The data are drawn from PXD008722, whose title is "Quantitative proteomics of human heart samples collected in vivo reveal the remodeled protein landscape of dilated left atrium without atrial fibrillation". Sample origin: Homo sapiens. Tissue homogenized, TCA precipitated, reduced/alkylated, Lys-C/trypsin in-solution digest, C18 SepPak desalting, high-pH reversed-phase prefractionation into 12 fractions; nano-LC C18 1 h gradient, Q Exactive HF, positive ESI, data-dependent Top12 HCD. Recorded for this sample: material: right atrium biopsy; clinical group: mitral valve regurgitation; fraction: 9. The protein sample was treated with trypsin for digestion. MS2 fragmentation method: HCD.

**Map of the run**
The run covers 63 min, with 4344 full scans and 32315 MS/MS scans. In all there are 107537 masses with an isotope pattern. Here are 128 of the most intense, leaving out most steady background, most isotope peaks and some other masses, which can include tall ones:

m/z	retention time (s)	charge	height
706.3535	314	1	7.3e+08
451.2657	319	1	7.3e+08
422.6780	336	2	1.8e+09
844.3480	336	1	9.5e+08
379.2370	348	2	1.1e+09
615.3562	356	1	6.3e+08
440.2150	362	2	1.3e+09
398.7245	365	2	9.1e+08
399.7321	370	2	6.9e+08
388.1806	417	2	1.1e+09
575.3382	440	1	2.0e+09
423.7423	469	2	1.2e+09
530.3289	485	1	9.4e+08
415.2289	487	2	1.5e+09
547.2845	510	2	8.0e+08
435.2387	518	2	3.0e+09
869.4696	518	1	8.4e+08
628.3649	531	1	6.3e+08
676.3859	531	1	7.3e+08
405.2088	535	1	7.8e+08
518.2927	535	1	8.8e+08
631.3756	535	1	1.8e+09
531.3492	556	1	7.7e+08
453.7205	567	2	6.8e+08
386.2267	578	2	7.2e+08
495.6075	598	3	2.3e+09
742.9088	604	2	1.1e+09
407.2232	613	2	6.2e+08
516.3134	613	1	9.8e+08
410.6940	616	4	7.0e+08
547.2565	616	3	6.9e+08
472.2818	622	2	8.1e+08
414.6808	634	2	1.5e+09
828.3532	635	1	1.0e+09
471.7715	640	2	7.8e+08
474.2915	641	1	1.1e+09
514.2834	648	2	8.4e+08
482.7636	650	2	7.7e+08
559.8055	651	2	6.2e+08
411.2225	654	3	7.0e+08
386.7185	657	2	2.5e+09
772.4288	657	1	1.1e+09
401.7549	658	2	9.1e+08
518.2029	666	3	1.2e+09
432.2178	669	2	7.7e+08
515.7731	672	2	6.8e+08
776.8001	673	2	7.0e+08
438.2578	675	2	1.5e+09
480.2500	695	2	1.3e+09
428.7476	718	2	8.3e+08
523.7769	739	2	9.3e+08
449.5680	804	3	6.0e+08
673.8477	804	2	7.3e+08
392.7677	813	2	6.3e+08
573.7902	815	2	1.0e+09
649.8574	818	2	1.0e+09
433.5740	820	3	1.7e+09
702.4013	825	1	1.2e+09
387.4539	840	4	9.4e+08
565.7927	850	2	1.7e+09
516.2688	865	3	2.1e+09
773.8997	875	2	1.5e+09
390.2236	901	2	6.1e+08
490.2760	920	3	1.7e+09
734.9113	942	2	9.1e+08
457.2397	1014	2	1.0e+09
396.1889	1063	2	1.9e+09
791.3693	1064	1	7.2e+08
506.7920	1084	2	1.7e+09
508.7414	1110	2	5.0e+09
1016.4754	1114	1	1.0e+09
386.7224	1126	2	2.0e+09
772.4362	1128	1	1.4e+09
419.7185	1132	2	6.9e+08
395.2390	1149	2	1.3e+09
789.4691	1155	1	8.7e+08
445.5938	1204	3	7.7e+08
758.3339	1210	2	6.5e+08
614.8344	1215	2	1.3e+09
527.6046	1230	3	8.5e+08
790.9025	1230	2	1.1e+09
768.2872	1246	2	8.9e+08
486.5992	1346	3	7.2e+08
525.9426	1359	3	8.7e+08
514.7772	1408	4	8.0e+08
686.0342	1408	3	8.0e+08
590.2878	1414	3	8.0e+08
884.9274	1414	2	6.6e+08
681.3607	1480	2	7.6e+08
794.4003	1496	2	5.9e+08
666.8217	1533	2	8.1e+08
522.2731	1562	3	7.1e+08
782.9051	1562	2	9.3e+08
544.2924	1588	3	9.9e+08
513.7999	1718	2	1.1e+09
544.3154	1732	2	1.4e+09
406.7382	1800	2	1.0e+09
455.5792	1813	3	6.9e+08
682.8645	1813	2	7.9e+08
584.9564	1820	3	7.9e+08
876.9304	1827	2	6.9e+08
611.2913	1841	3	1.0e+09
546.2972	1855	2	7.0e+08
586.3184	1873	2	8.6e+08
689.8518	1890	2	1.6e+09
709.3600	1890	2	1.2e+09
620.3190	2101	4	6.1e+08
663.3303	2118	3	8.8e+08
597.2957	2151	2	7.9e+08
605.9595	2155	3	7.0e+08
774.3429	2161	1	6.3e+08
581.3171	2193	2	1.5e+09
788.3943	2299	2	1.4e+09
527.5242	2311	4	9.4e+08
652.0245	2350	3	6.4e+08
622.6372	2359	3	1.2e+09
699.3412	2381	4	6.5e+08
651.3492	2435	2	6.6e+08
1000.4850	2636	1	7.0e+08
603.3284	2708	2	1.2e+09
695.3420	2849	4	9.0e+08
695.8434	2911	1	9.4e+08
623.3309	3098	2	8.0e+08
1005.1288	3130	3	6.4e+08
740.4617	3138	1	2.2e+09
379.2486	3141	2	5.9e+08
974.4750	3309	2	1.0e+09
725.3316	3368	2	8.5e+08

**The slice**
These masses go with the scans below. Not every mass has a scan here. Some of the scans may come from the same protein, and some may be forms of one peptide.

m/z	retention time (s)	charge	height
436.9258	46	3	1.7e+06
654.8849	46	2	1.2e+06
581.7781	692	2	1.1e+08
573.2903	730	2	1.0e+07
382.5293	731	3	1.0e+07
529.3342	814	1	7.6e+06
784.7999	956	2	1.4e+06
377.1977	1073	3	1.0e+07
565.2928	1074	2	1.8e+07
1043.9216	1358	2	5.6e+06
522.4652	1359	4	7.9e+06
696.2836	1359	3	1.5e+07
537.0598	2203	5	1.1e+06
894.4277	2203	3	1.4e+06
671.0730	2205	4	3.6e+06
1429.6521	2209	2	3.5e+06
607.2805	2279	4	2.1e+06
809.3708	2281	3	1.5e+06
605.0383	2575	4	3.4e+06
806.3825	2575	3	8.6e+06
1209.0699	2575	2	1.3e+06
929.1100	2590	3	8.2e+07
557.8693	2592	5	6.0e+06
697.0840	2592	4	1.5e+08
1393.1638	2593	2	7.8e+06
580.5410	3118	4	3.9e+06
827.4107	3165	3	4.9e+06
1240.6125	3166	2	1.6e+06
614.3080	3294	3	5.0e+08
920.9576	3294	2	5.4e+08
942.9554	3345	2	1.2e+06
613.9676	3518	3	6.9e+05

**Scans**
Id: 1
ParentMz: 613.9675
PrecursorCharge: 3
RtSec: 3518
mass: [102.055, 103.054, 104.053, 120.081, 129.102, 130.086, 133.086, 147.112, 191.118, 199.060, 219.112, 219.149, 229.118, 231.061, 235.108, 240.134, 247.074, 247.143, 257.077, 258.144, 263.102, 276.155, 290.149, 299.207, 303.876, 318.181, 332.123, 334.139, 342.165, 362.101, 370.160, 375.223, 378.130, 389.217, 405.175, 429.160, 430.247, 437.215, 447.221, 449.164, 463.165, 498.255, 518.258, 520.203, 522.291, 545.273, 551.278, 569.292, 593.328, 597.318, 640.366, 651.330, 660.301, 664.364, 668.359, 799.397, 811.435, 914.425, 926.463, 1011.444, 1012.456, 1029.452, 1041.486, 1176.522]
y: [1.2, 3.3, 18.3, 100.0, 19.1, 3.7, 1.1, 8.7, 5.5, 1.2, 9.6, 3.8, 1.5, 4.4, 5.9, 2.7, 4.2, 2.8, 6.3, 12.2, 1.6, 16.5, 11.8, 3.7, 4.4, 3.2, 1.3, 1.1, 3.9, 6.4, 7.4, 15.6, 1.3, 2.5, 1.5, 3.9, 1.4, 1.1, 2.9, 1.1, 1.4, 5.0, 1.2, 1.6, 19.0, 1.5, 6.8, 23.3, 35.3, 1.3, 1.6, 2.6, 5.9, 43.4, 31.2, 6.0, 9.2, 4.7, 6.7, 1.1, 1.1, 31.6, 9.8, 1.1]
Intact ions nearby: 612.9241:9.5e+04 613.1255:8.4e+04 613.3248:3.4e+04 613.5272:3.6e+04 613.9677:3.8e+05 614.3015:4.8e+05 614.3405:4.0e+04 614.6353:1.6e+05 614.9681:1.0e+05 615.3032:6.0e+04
Top candidate: EQ[Ammonia-loss]LKAVM[Oxidation]DDFAAFVEK
Est. probability: 70%
Alternatives: something unlisted 30%
From: Albumin (ALB, P02768), if the peptide is right
Fragment matches:
- y1+, 147.112
- y2+, 276.155
- y3+, 375.223
- y4+, 522.291
- y5+, 593.328
- y6+, 664.364
- y7+, 811.435
- y8+, 926.463
- y9+, 1041.486
- b7+, 799.397
- b8+, 914.425
- b9+, 1029.452
- b10+, 1176.522
- y1-H2O+, 129.102
- y1-NH3+, 130.086
- y2-H2O+, 258.144
- b9-H2O+, 1011.444
- a1+, 102.055
- FA-CO internal, 191.118
- FA internal, 219.112
- FV-CO internal, 219.149
- VE internal, 229.118
- DD internal, 231.061
- DF-CO internal, 235.108
- FV internal, 247.143
- DF internal, 263.102
- FAA internal, 290.149
- KAV internal, 299.207
- AFV internal, 318.181
- DFA internal, 334.139
- DDF internal, 378.130
- AAFV internal, 389.217
- DFAA internal, 405.175
- FAAF internal, 437.215
- AFVE internal, 447.221
- DDFA internal, 449.164
- imm. M, 104.053
- imm. F, 120.081
- b9-H2O+ M+1, 1012.456

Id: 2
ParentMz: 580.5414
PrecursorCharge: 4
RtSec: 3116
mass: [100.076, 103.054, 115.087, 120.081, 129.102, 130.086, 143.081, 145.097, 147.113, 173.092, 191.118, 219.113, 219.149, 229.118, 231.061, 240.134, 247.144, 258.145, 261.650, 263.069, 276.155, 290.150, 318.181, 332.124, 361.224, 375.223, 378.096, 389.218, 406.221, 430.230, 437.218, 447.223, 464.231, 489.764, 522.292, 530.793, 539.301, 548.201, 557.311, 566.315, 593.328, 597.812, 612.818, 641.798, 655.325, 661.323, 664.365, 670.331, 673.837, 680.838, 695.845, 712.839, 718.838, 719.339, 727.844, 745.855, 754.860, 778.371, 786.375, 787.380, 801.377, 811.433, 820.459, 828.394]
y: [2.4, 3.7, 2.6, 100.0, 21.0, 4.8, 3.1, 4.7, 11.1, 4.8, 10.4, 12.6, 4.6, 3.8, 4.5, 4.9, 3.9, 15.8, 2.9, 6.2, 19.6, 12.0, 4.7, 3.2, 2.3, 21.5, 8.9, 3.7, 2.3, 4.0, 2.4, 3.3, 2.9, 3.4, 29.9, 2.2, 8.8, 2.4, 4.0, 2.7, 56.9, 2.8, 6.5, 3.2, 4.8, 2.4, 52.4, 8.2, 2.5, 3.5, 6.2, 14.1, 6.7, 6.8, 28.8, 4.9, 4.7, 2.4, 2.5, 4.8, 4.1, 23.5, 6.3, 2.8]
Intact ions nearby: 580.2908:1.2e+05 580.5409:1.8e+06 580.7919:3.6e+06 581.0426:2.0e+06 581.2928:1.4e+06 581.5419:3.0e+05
Top candidate: ATKEQLK[Hex]AVM[Oxidation]DDFAAFVEK
Est. probability: 55%
Alternatives: ATK[Hex]EQLKAVM[Oxidation]DDFAAFVEK 20%; something unlisted 25%
The peaks do not settle the modification site.
From: Albumin (ALB, P02768), if the peptide is right
Fragment matches (top candidate):
- y1+, 147.113
- y2+, 276.155
- y3+, 375.223
- y4+, 522.292
- y4++, 261.650
- y5+, 593.328
- y6+, 664.365
- y7+, 811.433
- y7++, 406.221
- b2+, 173.092
- b4+, 430.230
- b9++, 566.315
- b12++, 754.860
- b13++, 828.394
- y1-H2O+, 129.102
- y1-NH3+, 130.086
- y2-H2O+, 258.145
- b9-H2O++, 557.311
- b12-H2O++, 745.855
- a2+, 145.097
- AA-CO internal, 115.087
- AA internal, 143.081
- FA-CO internal, 191.118
- FA internal, 219.113
- FV-CO internal, 219.149
- VE internal, 229.118
- DD internal, 231.061
- FV internal, 247.144
- M[Oxidation]D internal, 263.069
- FAA internal, 290.150
- AFV internal, 318.181
- M[Oxidation]DD internal, 378.096
- AAFV internal, 389.218
- FAAF internal, 437.218
- AFVE internal, 447.223
- imm. F, 120.081

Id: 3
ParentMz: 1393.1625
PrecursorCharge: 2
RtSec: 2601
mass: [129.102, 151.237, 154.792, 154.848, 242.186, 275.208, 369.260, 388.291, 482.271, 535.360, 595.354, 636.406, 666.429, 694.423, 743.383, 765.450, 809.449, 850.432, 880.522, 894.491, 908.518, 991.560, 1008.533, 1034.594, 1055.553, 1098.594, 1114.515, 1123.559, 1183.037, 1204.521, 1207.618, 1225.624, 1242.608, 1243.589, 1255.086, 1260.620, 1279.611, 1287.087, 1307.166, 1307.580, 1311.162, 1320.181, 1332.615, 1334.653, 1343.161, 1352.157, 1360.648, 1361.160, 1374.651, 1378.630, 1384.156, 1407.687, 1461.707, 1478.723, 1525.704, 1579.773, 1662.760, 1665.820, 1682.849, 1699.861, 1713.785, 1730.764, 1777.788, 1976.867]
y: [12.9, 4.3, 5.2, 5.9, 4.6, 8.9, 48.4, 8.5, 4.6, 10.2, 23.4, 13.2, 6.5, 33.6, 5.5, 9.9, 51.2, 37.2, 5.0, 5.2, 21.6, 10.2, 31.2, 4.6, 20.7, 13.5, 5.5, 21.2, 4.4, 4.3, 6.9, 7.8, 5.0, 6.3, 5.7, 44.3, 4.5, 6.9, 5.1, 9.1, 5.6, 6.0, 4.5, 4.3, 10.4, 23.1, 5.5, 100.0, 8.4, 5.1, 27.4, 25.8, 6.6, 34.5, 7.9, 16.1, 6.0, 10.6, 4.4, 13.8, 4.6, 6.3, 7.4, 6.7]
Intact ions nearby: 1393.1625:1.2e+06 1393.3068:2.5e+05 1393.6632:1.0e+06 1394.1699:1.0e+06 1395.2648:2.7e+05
Top candidate: LVRPEVDVM[Oxidation]C[Trioxidation]TAFHDNEETFLKK
Est. probability: 90%
From: Albumin (ALB, P02768)
Fragment matches:
- y2+, 275.208
- y3+, 388.291
- y4+, 535.360
- y5+, 636.406
- y6+, 765.450
- y7+, 894.491
- y8+, 1008.533
- y9+, 1123.559
- y10+, 1260.620
- y11+, 1407.687
- y12+, 1478.723
- y13+, 1579.773
- y14+, 1730.764
- y16+, 1976.867
- y21++, 1287.087
- b3+, 369.260
- b5+, 595.354
- b6+, 694.423
- b7+, 809.449
- b8+, 908.518
- b9+, 1055.553
- b12+, 1378.630
- b13+, 1525.704
- b14+, 1662.760
- b15+, 1777.788
- y1-H2O+, 129.102
- y10-H2O+, 1242.608
- y10-NH3+, 1243.589
- y12-NH3+, 1461.707
- y21-CH4SO++, 1255.086
- b9-CH4SO+, 991.560
- b15-CH4SO+, 1713.785
- a6+, 666.429
- a8+, 880.522
- p-CH4SO++, 1361.160
- p-H2O++, 1384.156
- LK internal, 242.186
- VRPE internal, 482.271

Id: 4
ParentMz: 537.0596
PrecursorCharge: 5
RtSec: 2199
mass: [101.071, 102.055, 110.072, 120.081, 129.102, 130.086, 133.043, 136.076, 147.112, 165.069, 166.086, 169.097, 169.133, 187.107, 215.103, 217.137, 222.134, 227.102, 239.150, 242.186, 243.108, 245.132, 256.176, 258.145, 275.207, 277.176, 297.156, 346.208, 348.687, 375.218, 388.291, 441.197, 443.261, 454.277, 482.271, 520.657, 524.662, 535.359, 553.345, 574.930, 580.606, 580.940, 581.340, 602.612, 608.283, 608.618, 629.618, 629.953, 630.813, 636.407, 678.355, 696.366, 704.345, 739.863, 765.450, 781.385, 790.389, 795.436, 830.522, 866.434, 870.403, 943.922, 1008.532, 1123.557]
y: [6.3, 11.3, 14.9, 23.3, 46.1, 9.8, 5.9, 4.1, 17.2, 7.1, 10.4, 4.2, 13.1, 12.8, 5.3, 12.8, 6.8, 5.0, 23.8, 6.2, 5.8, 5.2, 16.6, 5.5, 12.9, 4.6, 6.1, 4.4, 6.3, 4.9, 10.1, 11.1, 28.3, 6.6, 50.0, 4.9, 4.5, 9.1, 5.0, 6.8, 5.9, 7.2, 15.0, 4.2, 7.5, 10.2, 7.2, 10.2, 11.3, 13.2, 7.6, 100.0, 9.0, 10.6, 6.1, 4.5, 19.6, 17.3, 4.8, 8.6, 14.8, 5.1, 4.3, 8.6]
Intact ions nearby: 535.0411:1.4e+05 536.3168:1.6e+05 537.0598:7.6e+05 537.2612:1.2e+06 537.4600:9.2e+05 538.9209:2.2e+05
Compared with scan 3, the neutral mass is about 104.05 Da lighter. Recurring here: that scan's y2+, y3+, y4+, y5+, y6+, y8+ and y9+.
Top candidate: VRPEVDVM[Oxidation]C[Carbamidomethyl]TAFHDNEETFLKK
Est. probability: 99%
From: Albumin (ALB, P02768)
Fragment matches:
- y1+, 147.112
- y2+, 275.207
- y3+, 388.291
- y4+, 535.359
- y5+, 636.407
- y6+, 765.450
- y8+, 1008.532
- y9+, 1123.557
- y10++, 630.813
- y11++, 704.345
- y12++, 739.863
- y13++, 790.389
- y14++, 870.403
- y14+++, 580.606
- y15++, 943.922
- y15+++, 629.618
- b2+, 256.176
- b4+, 482.271
- b5+, 581.340
- b6+, 696.366
- b6++, 348.687
- b7+, 795.436
- y1-H2O+, 129.102
- y1-NH3+, 130.086
- y13-H2O++, 781.385
- b2-NH3+, 239.150
- b2-NH3++, 120.081
- b6-H2O+, 678.355
- a4+, 454.277
- a5+, 553.345
- VD-CO internal, 187.107
- VD internal, 215.103
- PE internal, 227.102
- LK internal, 242.186
- PEVD internal, 441.197
- imm. E, 102.055
- imm. H, 110.072
- imm. C(cam), 133.043
- y14+++ M+1, 580.940
- y15+++ M+1, 629.953

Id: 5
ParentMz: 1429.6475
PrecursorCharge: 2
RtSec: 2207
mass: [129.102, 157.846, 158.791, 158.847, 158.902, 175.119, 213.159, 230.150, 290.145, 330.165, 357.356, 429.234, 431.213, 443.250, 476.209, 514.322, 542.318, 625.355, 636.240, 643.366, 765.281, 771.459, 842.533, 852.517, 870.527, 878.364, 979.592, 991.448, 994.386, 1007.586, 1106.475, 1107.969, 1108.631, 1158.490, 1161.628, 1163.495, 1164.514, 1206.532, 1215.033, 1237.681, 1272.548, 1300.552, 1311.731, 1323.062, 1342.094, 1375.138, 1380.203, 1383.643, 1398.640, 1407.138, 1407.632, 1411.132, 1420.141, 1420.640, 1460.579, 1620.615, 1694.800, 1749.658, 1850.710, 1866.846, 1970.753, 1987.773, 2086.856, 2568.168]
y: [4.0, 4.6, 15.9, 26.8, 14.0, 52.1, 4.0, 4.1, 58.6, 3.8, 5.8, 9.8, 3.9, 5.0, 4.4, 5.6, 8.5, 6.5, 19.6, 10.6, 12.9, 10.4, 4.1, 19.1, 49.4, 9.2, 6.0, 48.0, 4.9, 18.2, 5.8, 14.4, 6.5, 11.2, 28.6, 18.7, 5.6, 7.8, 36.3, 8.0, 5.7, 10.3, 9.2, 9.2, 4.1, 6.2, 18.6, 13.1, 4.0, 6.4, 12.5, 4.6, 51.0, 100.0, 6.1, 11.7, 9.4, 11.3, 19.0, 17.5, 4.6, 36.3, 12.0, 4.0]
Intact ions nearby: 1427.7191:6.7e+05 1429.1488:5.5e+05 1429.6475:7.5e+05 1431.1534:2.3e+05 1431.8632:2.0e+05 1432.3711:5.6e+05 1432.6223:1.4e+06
Top candidate: LVTDLTKVHTEC[Carbamidomethyl]C[Carbamidomethyl]HGDLLEC[Carbamidomethyl]ADDR at M+1
Est. probability: 99%
From: Albumin (ALB, P02768)
Fragment matches:
- y1+, 175.119
- y2+, 290.145
- y4+, 476.209
- y5+, 636.240
- y6+, 765.281
- y7+, 878.364
- y8+, 991.448
- y9+, 1106.475
- y10+, 1163.495
- y11+, 1300.552
- y12+, 1460.579
- y13+, 1620.615
- y14+, 1749.658
- y15+, 1850.710
- y16+, 1987.773
- y16++, 994.386
- y18++, 1107.969
- y19++, 1158.490
- y20++, 1215.033
- y21++, 1272.548
- y22++, 1323.062
- b2+, 213.159
- b4+, 429.234
- b5+, 542.318
- b6+, 643.366
- b7+, 771.459
- b8+, 870.527
- b9+, 1007.586
- b10+, 1108.631
- b11+, 1237.681
- b14+, 1694.800
- b16+, 1866.846
- b22+, 2568.168
- b23++, 1342.094
- y16-NH3+, 1970.753
- b6-H2O+, 625.355
- b8-H2O+, 852.517
- a5+, 514.322
- a8+, 842.533
- a9+, 979.592
- p-H2O++, 1420.141
- p-NH3++, 1420.640
- TK internal, 230.150
- TDL internal, 330.165
- TDLT internal, 431.213

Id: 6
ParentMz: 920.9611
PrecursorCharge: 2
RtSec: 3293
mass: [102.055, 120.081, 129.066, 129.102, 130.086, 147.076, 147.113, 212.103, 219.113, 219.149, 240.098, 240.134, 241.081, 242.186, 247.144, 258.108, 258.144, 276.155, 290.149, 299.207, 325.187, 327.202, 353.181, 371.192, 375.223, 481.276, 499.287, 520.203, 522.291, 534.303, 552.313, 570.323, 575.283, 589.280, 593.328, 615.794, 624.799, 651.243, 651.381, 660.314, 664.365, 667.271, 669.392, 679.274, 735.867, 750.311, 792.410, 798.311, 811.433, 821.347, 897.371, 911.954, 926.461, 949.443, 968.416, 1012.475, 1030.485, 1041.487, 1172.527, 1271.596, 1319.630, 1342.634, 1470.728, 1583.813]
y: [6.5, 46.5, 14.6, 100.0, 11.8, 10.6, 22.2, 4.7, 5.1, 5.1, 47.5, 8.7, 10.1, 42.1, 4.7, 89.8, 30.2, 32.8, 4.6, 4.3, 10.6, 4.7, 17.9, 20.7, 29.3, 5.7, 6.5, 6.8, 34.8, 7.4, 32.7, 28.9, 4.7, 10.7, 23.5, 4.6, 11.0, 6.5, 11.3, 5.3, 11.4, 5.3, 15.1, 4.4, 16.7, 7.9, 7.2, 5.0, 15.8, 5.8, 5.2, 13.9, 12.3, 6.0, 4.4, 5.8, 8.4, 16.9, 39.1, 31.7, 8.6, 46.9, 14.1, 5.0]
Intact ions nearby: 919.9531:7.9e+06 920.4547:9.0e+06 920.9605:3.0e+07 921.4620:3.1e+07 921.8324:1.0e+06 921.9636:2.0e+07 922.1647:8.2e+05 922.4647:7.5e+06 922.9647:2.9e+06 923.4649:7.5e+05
Top candidate: EQLKAVMDDFAAFVEK
Est. probability: 99%
From: Albumin (ALB, P02768)
Fragment matches:
- y1+, 147.113
- y2+, 276.155
- y3+, 375.223
- y4+, 522.291
- y5+, 593.328
- y6+, 664.365
- y7+, 811.433
- y8+, 926.461
- y9+, 1041.487
- y10+, 1172.527
- y11+, 1271.596
- y12+, 1342.634
- y13+, 1470.728
- y13++, 735.867
- y14+, 1583.813
- y14++, 792.410
- b2+, 258.108
- b3+, 371.192
- b4+, 499.287
- b5+, 570.323
- b6+, 669.392
- b9+, 1030.485
- b10++, 589.280
- b11++, 624.799
- b12+, 1319.630
- b12++, 660.314
- y1-H2O+, 129.102
- y1-NH3+, 130.086
- y2-H2O+, 258.144
- b2-H2O+, 240.098
- b2-NH3+, 241.081
- b3-H2O+, 353.181
- b4-H2O+, 481.276
- b5-H2O+, 552.313
- b6-H2O+, 651.381
- b9-H2O+, 1012.475
- b11-H2O++, 615.794
- a1+, 102.055
- p-H2O++, 911.954
- FA internal, 219.113
- FV-CO internal, 219.149
- LK internal, 242.186
- FV internal, 247.144
- FAA internal, 290.149
- KAV internal, 299.207
- imm. F, 120.081

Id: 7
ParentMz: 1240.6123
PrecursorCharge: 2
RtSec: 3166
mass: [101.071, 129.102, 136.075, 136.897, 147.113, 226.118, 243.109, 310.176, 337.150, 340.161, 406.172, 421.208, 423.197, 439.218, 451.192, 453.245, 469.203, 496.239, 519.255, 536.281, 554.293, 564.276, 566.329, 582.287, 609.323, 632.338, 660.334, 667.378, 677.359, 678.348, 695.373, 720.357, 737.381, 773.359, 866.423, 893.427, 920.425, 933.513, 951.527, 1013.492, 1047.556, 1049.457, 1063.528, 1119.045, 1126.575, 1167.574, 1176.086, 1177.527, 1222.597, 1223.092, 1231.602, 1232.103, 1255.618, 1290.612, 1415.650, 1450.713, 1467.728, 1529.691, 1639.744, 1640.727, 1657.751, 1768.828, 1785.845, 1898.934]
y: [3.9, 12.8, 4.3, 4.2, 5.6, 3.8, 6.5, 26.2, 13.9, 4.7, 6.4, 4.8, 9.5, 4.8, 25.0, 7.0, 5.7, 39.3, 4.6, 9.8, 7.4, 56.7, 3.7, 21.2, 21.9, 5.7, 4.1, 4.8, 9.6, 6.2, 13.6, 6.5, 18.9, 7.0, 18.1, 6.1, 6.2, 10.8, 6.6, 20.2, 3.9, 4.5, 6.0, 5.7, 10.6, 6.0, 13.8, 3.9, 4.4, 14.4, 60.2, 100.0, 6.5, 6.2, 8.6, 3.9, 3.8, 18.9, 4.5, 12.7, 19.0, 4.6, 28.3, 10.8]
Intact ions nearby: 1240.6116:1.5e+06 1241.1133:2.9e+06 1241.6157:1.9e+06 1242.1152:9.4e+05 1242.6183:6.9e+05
Top candidate: EPQNLIKQNC[Carbamidomethyl]ELFEQLGEYK
Est. probability: 99%
From: Albumin (ALB, P02768)
Fragment matches:
- y1+, 147.113
- y2+, 310.176
- y3+, 439.218
- y4+, 496.239
- y5+, 609.323
- y6+, 737.381
- y7+, 866.423
- y8+, 1013.492
- y9+, 1126.575
- y10+, 1255.618
- y11+, 1415.650
- y12+, 1529.691
- y13+, 1657.751
- y14+, 1785.845
- y14++, 893.427
- y15+, 1898.934
- y17++, 1063.528
- y19++, 1176.086
- b4+, 469.203
- b5+, 582.287
- b6+, 695.373
- b8+, 951.527
- b12+, 1467.728
- y1-H2O+, 129.102
- y3-H2O+, 421.208
- y6-NH3+, 720.357
- y13-H2O+, 1639.744
- y13-NH3+, 1640.727
- y14-NH3+, 1768.828
- y18-NH3++, 1119.045
- b3-H2O+, 337.150
- b4-H2O+, 451.192
- b5-H2O+, 564.276
- b6-H2O+, 677.359
- b6-NH3+, 678.348
- b8-H2O+, 933.513
- b9-H2O+, 1047.556
- a5+, 554.293
- a6+, 667.378
- p-H2O++, 1231.602
- p-NH3++, 1232.103
- PQ internal, 226.118
- QN internal, 243.109
- PQN internal, 340.161
- PQNL internal, 453.245
- PQNLI internal, 566.329
- imm. Q, 101.071
- imm. Y, 136.075

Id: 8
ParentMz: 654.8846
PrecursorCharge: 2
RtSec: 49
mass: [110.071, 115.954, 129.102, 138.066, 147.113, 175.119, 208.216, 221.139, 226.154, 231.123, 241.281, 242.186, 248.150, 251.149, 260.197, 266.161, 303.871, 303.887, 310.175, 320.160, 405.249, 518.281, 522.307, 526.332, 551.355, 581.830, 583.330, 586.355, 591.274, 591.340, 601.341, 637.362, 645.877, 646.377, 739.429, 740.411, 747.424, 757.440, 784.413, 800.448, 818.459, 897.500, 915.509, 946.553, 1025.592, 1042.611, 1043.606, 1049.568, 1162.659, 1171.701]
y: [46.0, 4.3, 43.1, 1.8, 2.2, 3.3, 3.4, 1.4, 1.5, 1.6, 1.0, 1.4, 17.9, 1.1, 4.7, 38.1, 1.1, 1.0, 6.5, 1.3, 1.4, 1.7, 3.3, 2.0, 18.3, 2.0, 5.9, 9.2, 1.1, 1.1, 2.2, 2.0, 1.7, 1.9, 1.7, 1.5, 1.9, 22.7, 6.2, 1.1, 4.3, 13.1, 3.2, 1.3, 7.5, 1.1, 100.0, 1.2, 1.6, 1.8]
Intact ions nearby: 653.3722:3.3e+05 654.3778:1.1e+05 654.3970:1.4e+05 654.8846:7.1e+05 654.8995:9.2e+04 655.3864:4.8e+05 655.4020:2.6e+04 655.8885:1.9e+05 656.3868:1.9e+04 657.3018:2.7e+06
Top candidate: HKPKATKEQ[Deamidated]LK
Est. probability: 98%
From: Albumin (ALB, P02768)
Fragment matches:
- y1+, 147.113
- y2+, 260.197
- y4+, 518.281
- y5+, 646.377
- y6+, 747.424
- y7+, 818.459
- y8+, 946.553
- y9+, 1043.606
- y9++, 522.307
- y10+, 1171.701
- y10++, 586.355
- b2+, 266.161
- b9+, 1049.568
- b10+, 1162.659
- b10++, 581.830
- y1-H2O+, 129.102
- y2-H2O+, 242.186
- y7-H2O+, 800.448
- y9-H2O+, 1025.592
- b2-H2O+, 248.150
- p-H2O++, 645.877
- KP internal, 226.154
- PKATK internal, 526.332
- imm. H, 110.071

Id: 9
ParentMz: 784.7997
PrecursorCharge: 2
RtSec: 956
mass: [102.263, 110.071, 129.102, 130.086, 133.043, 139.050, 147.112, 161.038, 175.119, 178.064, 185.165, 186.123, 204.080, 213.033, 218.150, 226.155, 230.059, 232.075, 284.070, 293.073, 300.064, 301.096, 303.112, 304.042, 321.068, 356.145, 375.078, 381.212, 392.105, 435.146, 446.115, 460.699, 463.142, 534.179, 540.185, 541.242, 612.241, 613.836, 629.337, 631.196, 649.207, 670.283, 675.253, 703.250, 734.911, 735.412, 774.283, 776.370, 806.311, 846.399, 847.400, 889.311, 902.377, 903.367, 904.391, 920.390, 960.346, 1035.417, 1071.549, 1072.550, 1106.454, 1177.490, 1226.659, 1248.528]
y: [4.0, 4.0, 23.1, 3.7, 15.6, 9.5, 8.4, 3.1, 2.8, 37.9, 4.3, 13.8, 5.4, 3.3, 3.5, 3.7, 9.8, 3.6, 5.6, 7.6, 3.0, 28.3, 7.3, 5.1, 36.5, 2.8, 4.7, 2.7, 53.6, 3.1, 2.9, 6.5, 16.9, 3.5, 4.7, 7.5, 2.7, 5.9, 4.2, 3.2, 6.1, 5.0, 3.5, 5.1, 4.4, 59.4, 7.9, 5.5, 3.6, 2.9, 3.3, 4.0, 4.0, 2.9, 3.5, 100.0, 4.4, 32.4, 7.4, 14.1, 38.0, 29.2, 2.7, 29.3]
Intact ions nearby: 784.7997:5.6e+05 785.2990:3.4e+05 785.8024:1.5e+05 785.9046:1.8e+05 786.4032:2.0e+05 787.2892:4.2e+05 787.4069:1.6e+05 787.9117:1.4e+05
Top candidate: C[Carbamidomethyl]C[Carbamidomethyl]AAADP[Oxidation]HEC[Carbamidomethyl]YAK
Est. probability: 40%
Alternatives: C[Carbamidomethyl]C[Carbamidomethyl]AAADPH[Oxidation]EC[Carbamidomethyl]YAK 30%; something unlisted 30%
The peaks do not settle the modification site.
From: Albumin (ALB, P02768), if the peptide is right
Fragment matches (top candidate):
- y1+, 147.112
- y2+, 218.150
- y3+, 381.212
- y4+, 541.242
- y5+, 670.283
- y7+, 920.390
- y7++, 460.699
- y8+, 1035.417
- y9+, 1106.454
- y10+, 1177.490
- y11+, 1248.528
- b2+, 321.068
- b3+, 392.105
- b4+, 463.142
- b5+, 534.179
- b6+, 649.207
- y1-H2O+, 129.102
- y1-NH3+, 130.086
- y7-H2O+, 902.377
- y7-NH3+, 903.367
- b6-H2O+, 631.196
- a1+, 133.043
- a2+, 293.073
- a4+, 435.146
- C[Carbamidomethyl]A-CO internal, 204.080
- C[Carbamidomethyl]A internal, 232.075
- C[Carbamidomethyl]AA internal, 303.112
- P[Oxidation]HEC[Carbamidomethyl] internal, 540.185
- P[Oxidation]HEC[Carbamidomethyl]Y internal, 703.250
- P[Oxidation]HEC[Carbamidomethyl]YA internal, 774.283
- imm. H, 110.071

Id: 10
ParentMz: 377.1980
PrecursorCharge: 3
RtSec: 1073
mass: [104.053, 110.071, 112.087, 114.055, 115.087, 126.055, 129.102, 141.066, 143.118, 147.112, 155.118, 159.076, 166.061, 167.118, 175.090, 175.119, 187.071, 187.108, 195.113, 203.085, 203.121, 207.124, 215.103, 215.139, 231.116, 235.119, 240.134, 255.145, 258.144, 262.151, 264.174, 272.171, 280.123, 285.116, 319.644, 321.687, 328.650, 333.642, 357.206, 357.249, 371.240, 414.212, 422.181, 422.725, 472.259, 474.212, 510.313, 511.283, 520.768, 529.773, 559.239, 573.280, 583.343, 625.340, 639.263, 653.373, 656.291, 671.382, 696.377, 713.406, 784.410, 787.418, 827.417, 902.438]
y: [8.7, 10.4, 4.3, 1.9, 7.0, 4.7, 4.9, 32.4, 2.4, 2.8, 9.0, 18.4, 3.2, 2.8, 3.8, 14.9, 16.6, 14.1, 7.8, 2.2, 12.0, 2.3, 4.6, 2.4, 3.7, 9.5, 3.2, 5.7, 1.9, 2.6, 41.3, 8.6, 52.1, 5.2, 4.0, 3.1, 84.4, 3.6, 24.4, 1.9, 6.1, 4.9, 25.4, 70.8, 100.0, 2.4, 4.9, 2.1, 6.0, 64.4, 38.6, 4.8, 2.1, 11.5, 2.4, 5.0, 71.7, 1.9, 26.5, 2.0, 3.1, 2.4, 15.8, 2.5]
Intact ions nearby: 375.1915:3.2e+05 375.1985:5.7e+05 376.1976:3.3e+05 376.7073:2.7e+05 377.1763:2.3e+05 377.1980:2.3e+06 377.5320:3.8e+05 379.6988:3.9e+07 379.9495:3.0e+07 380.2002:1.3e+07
Top candidate: ADVMADRVPR
Est. probability: 99%
From: NAD-dependent protein deacetylase sirtuin-3, mitochondrial (SIRT3, Q9NTG7)
Fragment matches:
- y1+, 175.119
- y2+, 272.171
- y3+, 371.240
- y4++, 264.174
- y5++, 321.687
- y6+, 713.406
- y6++, 357.206
- y7++, 422.725
- y8++, 472.259
- y9++, 529.773
- b2+, 187.071
- y2-NH3+, 255.145
- y4-NH3+, 510.313
- y5-NH3+, 625.340
- y6-NH3+, 696.377
- y7-NH3+, 827.417
- y7-NH3++, 414.212
- y9-H2O++, 520.768
- a2+, 159.076
- a3+, 258.144
- MA-CO internal, 175.090
- DV-CO internal, 187.108
- MA internal, 203.085
- VM-CO internal, 203.121
- DV internal, 215.103
- VM internal, 231.116
- MADR internal, 474.212
- imm. M, 104.053
- imm. R-NH3, 112.087

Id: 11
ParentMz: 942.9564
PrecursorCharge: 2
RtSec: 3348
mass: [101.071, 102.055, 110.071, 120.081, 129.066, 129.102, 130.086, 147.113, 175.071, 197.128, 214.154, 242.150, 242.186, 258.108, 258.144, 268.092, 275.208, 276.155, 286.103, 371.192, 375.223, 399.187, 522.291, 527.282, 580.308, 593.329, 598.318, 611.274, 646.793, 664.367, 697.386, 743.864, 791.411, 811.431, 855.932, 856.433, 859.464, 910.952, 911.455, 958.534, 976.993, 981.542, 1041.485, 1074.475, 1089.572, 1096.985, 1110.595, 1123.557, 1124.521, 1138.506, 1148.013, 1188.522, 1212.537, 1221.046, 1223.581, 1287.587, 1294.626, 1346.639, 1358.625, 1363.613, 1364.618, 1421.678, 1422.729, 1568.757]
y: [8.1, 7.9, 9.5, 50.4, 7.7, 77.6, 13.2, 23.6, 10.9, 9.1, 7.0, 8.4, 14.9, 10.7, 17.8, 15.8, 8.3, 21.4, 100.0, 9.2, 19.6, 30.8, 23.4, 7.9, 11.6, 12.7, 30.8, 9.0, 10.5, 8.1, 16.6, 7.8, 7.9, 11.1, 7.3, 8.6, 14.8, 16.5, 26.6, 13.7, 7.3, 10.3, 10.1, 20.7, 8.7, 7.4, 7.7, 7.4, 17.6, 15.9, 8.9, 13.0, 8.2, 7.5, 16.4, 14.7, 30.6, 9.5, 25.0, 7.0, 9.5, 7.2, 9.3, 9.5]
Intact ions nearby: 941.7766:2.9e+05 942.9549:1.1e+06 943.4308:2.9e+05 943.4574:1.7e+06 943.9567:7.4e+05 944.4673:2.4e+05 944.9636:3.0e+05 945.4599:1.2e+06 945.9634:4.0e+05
Relative to scan 6, the neutral mass is about 43.99 Da heavier. Shared peaks include scan 6's y1+, y2+, y3+, y4+, y5+, y6+, y7+ and y9+. Shifted by that mass, divided by the ion's charge: scan 6's b9+ to 1074.475, b10++ to 611.274, b11++ to 646.793, b12+ to 1363.613.
Top candidate: [Formyl]-EQLKAVM[Oxidation]DDFAAFVEK
Est. probability: 85%
Alternatives: something unlisted 15%
From: Albumin (ALB, P02768)
Fragment matches:
- y1+, 147.113
- y2+, 276.155
- y3+, 375.223
- y4+, 522.291
- y5+, 593.329
- y6+, 664.367
- y7+, 811.431
- y9+, 1041.485
- y10+, 1188.522
- y11+, 1287.587
- y12+, 1358.625
- y13++, 743.864
- b2+, 286.103
- b3+, 399.187
- b4+, 527.282
- b5+, 598.318
- b6+, 697.386
- b9+, 1074.475
- b10++, 611.274
- b11++, 646.793
- b12+, 1363.613
- y1-H2O+, 129.102
- y1-NH3+, 130.086
- y2-H2O+, 258.144
- y10-CH4SO+, 1124.521
- y12-CH4SO+, 1294.626
- y13-CH4SO+, 1422.729
- b2-H2O+, 268.092
- b5-H2O+, 580.308
- a2+, 258.108
- a3+, 371.192
- p-CH4SO++, 910.952
- QL-CO internal, 214.154
- QL internal, 242.150
- LK internal, 242.186
- imm. Q, 101.071
- imm. E, 102.055
- imm. F, 120.081
- p-CH4SO++ M+1, 911.455
- b12+ M+1, 1364.618

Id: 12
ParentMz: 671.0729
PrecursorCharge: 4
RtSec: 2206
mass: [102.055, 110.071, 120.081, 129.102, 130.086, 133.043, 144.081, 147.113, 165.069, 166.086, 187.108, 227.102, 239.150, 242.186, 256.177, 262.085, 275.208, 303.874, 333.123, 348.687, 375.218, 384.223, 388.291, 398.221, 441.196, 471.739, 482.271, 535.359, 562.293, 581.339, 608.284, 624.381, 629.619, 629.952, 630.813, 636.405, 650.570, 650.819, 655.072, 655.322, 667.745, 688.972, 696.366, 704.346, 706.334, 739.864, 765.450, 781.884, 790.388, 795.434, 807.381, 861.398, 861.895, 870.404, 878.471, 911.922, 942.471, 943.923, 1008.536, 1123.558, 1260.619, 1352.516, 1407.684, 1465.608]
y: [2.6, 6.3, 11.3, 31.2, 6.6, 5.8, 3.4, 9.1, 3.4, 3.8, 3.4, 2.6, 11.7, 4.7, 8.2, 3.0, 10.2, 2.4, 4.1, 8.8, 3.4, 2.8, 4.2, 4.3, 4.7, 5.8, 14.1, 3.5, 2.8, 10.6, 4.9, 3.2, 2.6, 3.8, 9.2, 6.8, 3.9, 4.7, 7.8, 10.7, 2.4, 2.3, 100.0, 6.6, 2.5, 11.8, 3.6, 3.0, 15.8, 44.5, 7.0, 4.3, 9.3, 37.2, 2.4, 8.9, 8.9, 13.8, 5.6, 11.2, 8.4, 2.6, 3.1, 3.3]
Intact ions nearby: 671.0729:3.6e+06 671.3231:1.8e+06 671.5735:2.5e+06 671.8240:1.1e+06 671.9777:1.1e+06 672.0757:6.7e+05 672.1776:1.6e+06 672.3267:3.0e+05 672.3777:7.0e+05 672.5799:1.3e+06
The same neutral mass as scan 4, in a different charge state and at about the same time. Recurring here: that scan's y9+, y10++, y11++, y12++, y13++, y14++, y15++ and y15+++.
Top candidate: VRPEVDVM[Oxidation]C[Carbamidomethyl]TAFHDNEETFLKK
Est. probability: 99%
From: Albumin (ALB, P02768)
Fragment matches:
- y1+, 147.113
- y2+, 275.208
- y3+, 388.291
- y4+, 535.359
- y5+, 636.405
- y6+, 765.450
- y8+, 1008.536
- y9+, 1123.558
- y10+, 1260.619
- y10++, 630.813
- y11+, 1407.684
- y11++, 704.346
- y12++, 739.864
- y13++, 790.388
- y14++, 870.404
- y15++, 943.923
- y15+++, 629.619
- y21+++, 861.398
- b2+, 256.177
- b4+, 482.271
- b5+, 581.339
- b6+, 696.366
- b6++, 348.687
- b7+, 795.434
- b7++, 398.221
- b8+, 942.471
- b8++, 471.739
- y1-H2O+, 129.102
- y1-NH3+, 130.086
- y14-NH3++, 861.895
- y15-CH4SO++, 911.922
- b2-NH3+, 239.150
- b2-NH3++, 120.081
- b8-CH4SO+, 878.471
- p-CH4SO++++, 655.072
- PE internal, 227.102
- LK internal, 242.186
- C[Carbamidomethyl]T internal, 262.085
- C[Carbamidomethyl]TA internal, 333.123
- PEVD internal, 441.196
- imm. E, 102.055
- imm. H, 110.071
- imm. C(cam), 133.043
- y15+++ M+1, 629.952
- p-CH4SO++++ M+1, 655.322

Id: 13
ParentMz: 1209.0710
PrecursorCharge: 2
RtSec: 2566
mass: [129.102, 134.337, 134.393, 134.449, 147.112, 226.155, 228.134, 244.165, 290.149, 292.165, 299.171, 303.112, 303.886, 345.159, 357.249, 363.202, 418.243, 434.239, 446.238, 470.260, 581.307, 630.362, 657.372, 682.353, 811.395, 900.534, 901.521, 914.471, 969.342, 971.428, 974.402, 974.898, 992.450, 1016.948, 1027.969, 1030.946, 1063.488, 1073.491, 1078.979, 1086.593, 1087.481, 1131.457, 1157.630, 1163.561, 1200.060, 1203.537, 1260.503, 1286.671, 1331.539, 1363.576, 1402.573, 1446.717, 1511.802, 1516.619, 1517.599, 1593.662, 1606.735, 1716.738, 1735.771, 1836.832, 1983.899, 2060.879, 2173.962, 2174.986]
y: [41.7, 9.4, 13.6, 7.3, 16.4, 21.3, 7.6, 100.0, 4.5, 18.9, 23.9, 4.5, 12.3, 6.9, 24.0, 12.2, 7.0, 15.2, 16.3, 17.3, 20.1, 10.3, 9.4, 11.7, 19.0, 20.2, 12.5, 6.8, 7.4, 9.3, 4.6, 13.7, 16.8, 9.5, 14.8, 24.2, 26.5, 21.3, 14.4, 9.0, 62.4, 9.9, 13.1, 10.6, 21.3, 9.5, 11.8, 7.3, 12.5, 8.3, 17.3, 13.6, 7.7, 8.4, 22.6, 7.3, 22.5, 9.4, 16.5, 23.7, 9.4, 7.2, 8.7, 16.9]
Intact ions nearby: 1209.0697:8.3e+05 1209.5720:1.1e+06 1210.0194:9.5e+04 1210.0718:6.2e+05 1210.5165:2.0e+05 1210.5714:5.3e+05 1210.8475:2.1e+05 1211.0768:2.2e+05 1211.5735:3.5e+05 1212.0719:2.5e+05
Top candidate: YKAAFTEC[Carbamidomethyl]C[Carbamidomethyl]Q[Deamidated]AADKAAC[Carbamidomethyl]LLPK
Est. probability: 99%
From: Albumin (ALB, P02768)
Fragment matches:
- y1+, 147.112
- y2+, 244.165
- y3+, 357.249
- y5+, 630.362
- y8+, 900.534
- y10+, 1086.593
- y11+, 1157.630
- y12+, 1286.671
- y13+, 1446.717
- y14+, 1606.735
- y15+, 1735.771
- y16+, 1836.832
- y17+, 1983.899
- y17++, 992.450
- y18++, 1027.969
- y19++, 1063.488
- b2+, 292.165
- b3+, 363.202
- b4+, 434.239
- b5+, 581.307
- b6+, 682.353
- b7+, 811.395
- b8+, 971.428
- b9+, 1131.457
- b10+, 1260.503
- b11+, 1331.539
- b12+, 1402.573
- b13+, 1517.599
- b15+, 1716.738
- b17++, 974.402
- b18+, 2060.879
- b18++, 1030.946
- b19+, 2173.962
- b19++, 1087.481
- y1-H2O+, 129.102
- y2-H2O+, 226.155
- b19-NH3++, 1078.979
- p-H2O++, 1200.060
- AAF internal, 290.149
- AAC[Carbamidomethyl] internal, 303.112
- AC[Carbamidomethyl]L internal, 345.159
- KAAF internal, 418.243

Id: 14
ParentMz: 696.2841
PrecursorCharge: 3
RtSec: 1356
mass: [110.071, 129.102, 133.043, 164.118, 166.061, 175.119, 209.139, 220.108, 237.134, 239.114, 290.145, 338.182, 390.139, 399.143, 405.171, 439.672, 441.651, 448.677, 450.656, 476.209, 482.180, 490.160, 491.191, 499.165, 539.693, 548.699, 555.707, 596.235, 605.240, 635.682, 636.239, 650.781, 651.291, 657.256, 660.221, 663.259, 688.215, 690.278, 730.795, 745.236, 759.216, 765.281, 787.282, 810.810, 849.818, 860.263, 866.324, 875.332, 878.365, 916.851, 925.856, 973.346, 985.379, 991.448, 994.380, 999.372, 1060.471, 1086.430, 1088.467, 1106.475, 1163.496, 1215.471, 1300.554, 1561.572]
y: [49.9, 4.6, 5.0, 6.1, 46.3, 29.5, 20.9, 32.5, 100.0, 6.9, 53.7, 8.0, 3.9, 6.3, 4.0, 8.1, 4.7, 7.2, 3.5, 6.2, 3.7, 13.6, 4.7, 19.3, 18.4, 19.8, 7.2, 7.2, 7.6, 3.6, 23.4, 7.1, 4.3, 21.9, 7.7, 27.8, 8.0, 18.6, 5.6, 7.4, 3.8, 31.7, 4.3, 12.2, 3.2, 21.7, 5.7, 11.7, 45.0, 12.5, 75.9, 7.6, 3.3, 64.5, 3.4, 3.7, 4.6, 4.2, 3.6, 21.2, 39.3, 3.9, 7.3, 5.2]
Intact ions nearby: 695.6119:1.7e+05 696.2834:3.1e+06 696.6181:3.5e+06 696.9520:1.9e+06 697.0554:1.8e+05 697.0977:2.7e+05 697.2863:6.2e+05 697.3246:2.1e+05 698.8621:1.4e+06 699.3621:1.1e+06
Top candidate: VHTEC[Carbamidomethyl]C[Carbamidomethyl]HGDLLEC[Carbamidomethyl]ADDR
Est. probability: 99%
From: Albumin (ALB, P02768)
Fragment matches:
- y1+, 175.119
- y2+, 290.145
- y3+, 405.171
- y4+, 476.209
- y5+, 636.239
- y6+, 765.281
- y7+, 878.365
- y8+, 991.448
- y9+, 1106.475
- y10+, 1163.496
- y11+, 1300.554
- y11++, 650.781
- y12++, 730.795
- y13++, 810.810
- y14++, 875.332
- y15++, 925.856
- y16++, 994.380
- y16+++, 663.259
- b2+, 237.134
- b3+, 338.182
- b6+, 787.282
- b8++, 491.191
- b9++, 548.699
- b10++, 605.240
- y9-H2O+, 1088.467
- y14-H2O++, 866.324
- y15-H2O++, 916.851
- y16-H2O++, 985.379
- b8-H2O++, 482.180
- b9-H2O++, 539.693
- b10-H2O++, 596.235
- a2+, 209.139
- p-H2O+++, 690.278
- HT internal, 239.114
- imm. H, 110.071
- imm. C(cam), 133.043

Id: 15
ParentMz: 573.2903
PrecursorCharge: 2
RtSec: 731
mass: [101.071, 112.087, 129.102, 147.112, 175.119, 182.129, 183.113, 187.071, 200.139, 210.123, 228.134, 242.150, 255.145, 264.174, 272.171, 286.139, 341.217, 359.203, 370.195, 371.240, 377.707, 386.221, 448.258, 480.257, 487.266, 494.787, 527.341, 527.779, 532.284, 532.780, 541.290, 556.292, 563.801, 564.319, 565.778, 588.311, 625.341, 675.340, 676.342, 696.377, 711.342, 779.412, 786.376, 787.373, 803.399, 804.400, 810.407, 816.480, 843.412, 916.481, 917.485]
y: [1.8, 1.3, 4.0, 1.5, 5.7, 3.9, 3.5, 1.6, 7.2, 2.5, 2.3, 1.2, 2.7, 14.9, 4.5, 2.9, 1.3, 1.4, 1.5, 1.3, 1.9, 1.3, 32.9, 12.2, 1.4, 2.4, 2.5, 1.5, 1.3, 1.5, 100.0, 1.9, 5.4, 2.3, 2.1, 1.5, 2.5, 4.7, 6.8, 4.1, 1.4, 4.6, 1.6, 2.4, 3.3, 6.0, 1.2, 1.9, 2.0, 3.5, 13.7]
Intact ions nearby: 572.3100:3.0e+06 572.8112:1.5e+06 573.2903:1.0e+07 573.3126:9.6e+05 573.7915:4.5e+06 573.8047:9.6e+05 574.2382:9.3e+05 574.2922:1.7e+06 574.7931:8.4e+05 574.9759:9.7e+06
Against scan 10, this peptide measures about 15.99 Da heavier. Recurring here: scan 10's b2+, y1+, y2+ and y3+. Moved by the same mass, divided by the ion's charge: scan 10's y8++ to 480.257.
Top candidate: ADVM[Oxidation]ADRVPR
Est. probability: 90%
From: NAD-dependent protein deacetylase sirtuin-3, mitochondrial (SIRT3, Q9NTG7)
Fragment matches:
- y1+, 175.119
- y2+, 272.171
- y3+, 371.240
- y4+, 527.341
- y8++, 480.257
- b2+, 187.071
- b3+, 286.139
- y2-NH3+, 255.145
- y5-NH3+, 625.341
- y6-NH3+, 696.377
- y7-NH3+, 843.412
- y8-CH4SO++, 448.258
- b7-CH4SO+, 711.342
- b8-CH4SO+, 810.407
- p-CH4SO++, 541.290
- imm. R-NH3, 112.087
Probable co-eluting peptide: QVLQSTQSPR, 2+, precursor 572.31. Ions: b2+ 228.134, b3+ 341.217, y3+ 359.203, y5+ 588.311, y6+ 675.340, y7+ 803.399, y8+ 916.481

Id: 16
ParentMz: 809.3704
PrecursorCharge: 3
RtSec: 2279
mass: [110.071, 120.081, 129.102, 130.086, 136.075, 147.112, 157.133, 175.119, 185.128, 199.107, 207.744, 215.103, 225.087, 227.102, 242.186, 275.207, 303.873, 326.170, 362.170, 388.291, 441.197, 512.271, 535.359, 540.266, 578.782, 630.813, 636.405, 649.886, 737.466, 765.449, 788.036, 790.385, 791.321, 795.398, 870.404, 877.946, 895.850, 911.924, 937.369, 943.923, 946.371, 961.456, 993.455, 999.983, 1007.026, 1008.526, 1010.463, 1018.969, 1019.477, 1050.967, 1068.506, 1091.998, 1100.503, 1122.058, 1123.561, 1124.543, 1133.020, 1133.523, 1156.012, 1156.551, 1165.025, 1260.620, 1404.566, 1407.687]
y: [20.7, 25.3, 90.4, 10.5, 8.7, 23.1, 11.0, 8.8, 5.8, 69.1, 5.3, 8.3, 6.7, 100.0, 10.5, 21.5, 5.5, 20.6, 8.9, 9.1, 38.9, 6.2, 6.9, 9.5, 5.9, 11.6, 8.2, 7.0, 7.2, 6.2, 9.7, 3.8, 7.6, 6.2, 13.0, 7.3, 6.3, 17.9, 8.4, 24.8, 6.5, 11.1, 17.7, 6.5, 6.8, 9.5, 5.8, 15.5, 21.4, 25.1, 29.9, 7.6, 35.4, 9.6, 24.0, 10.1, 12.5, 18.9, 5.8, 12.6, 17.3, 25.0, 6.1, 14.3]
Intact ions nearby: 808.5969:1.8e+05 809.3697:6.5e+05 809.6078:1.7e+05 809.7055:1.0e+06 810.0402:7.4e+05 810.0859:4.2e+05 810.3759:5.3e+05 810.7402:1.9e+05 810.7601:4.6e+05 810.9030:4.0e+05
Against scan 4, the neutral mass is about 255.17 Da lighter. The peaks in common include scan 4's y5+, y6+, y8+, y9+, y10++, y13++, y14++ and y15++. Shifted by that mass: that scan's b4+ to 227.102 (b2+ here), b5+ to 326.170 (b3+ here), b6+ to 441.197 (b4+ here), b7+ to 540.266 (b5+ here).
Top candidate: PEVDVM[Oxidation]C[Carbamidomethyl]TAFHDNEETFLKK
Est. probability: 99%
From: Albumin (ALB, P02768)
Fragment matches:
- y1+, 147.112
- y2+, 275.207
- y3+, 388.291
- y4+, 535.359
- y5+, 636.405
- y6+, 765.449
- y8+, 1008.526
- y9+, 1123.561
- y10+, 1260.620
- y10++, 630.813
- y11+, 1407.687
- y13++, 790.385
- y14++, 870.404
- y15++, 943.923
- y16++, 993.455
- y17++, 1050.967
- y18++, 1100.503
- y19++, 1165.025
- b2+, 227.102
- b3+, 326.170
- b4+, 441.197
- b5+, 540.266
- b15++, 895.850
- b16++, 946.371
- y1-H2O+, 129.102
- y1-NH3+, 130.086
- y15-CH4SO++, 911.924
- y16-CH4SO++, 961.456
- y17-CH4SO++, 1018.969
- y18-CH4SO++, 1068.506
- y18-NH3++, 1091.998
- y19-CH4SO++, 1133.020
- y19-H2O++, 1156.012
- b16-H2O++, 937.369
- a2+, 199.107
- a5+, 512.271
- p-CH4SO+++, 788.036
- VD internal, 215.103
- LK internal, 242.186
- imm. H, 110.071
- imm. F, 120.081
- y17-CH4SO++ M+1, 1019.477
- y19-CH4SO++ M+1, 1133.523

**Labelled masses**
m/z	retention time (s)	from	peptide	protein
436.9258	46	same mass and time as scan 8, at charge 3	HKPKATKEQ[Deamidated]LK	ALB
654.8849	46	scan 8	HKPKATKEQ[Deamidated]LK	ALB
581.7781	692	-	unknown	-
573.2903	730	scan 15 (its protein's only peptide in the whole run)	ADVM[Oxidation]ADRVPR	SIRT3 (rests on one peptide)
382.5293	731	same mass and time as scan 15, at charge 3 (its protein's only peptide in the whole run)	ADVM[Oxidation]ADRVPR	SIRT3 (rests on one peptide)
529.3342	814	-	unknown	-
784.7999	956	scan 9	C[Carbamidomethyl]C[Carbamidomethyl]AAADP[Oxidation]HEC[Carbamidomethyl]YAK (only a guess)	ALB, if the peptide is right
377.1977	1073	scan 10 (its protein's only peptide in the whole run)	ADVMADRVPR	SIRT3 (rests on one peptide)
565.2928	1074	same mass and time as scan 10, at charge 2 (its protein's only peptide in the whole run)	ADVMADRVPR	SIRT3 (rests on one peptide)
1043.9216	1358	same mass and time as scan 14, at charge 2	VHTEC[Carbamidomethyl]C[Carbamidomethyl]HGDLLEC[Carbamidomethyl]ADDR	ALB
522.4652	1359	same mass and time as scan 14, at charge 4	VHTEC[Carbamidomethyl]C[Carbamidomethyl]HGDLLEC[Carbamidomethyl]ADDR	ALB
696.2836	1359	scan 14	VHTEC[Carbamidomethyl]C[Carbamidomethyl]HGDLLEC[Carbamidomethyl]ADDR	ALB
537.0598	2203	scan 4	VRPEVDVM[Oxidation]C[Carbamidomethyl]TAFHDNEETFLKK	ALB
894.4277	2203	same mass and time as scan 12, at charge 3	VRPEVDVM[Oxidation]C[Carbamidomethyl]TAFHDNEETFLKK	ALB
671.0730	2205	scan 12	VRPEVDVM[Oxidation]C[Carbamidomethyl]TAFHDNEETFLKK	ALB
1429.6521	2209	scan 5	LVTDLTKVHTEC[Carbamidomethyl]C[Carbamidomethyl]HGDLLEC[Carbamidomethyl]ADDR at M+1	ALB
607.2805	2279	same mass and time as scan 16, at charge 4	PEVDVM[Oxidation]C[Carbamidomethyl]TAFHDNEETFLKK	ALB
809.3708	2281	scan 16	PEVDVM[Oxidation]C[Carbamidomethyl]TAFHDNEETFLKK	ALB
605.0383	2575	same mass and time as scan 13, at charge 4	YKAAFTEC[Carbamidomethyl]C[Carbamidomethyl]Q[Deamidated]AADKAAC[Carbamidomethyl]LLPK	ALB
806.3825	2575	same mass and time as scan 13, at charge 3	YKAAFTEC[Carbamidomethyl]C[Carbamidomethyl]Q[Deamidated]AADKAAC[Carbamidomethyl]LLPK	ALB
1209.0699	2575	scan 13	YKAAFTEC[Carbamidomethyl]C[Carbamidomethyl]Q[Deamidated]AADKAAC[Carbamidomethyl]LLPK	ALB
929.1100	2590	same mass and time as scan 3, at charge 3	LVRPEVDVM[Oxidation]C[Trioxidation]TAFHDNEETFLKK	ALB
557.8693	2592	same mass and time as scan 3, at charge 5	LVRPEVDVM[Oxidation]C[Trioxidation]TAFHDNEETFLKK	ALB
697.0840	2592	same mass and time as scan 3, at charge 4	LVRPEVDVM[Oxidation]C[Trioxidation]TAFHDNEETFLKK	ALB
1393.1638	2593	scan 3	LVRPEVDVM[Oxidation]C[Trioxidation]TAFHDNEETFLKK	ALB
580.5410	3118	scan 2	ATKEQLK[Hex]AVM[Oxidation]DDFAAFVEK (uncertain)	ALB, if the peptide is right
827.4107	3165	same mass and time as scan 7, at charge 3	EPQNLIKQNC[Carbamidomethyl]ELFEQLGEYK	ALB
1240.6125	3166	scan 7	EPQNLIKQNC[Carbamidomethyl]ELFEQLGEYK	ALB
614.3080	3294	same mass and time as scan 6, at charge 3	EQLKAVMDDFAAFVEK	ALB
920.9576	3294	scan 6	EQLKAVMDDFAAFVEK	ALB
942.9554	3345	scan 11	[Formyl]-EQLKAVM[Oxidation]DDFAAFVEK	ALB
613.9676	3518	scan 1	EQ[Ammonia-loss]LKAVM[Oxidation]DDFAAFVEK (uncertain)	ALB, if the peptide is right

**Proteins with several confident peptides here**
- Scans 3, 4, 5, 6, 7, 8, 11, 12, 13, 14 and 16: 9 peptides of Albumin (ALB, P02768). These scans cover residues 139-161, 185-205, 258-281, 407-426 and 559-581 of its 609 residues. Scans 1, 2 and 9 may belong here too.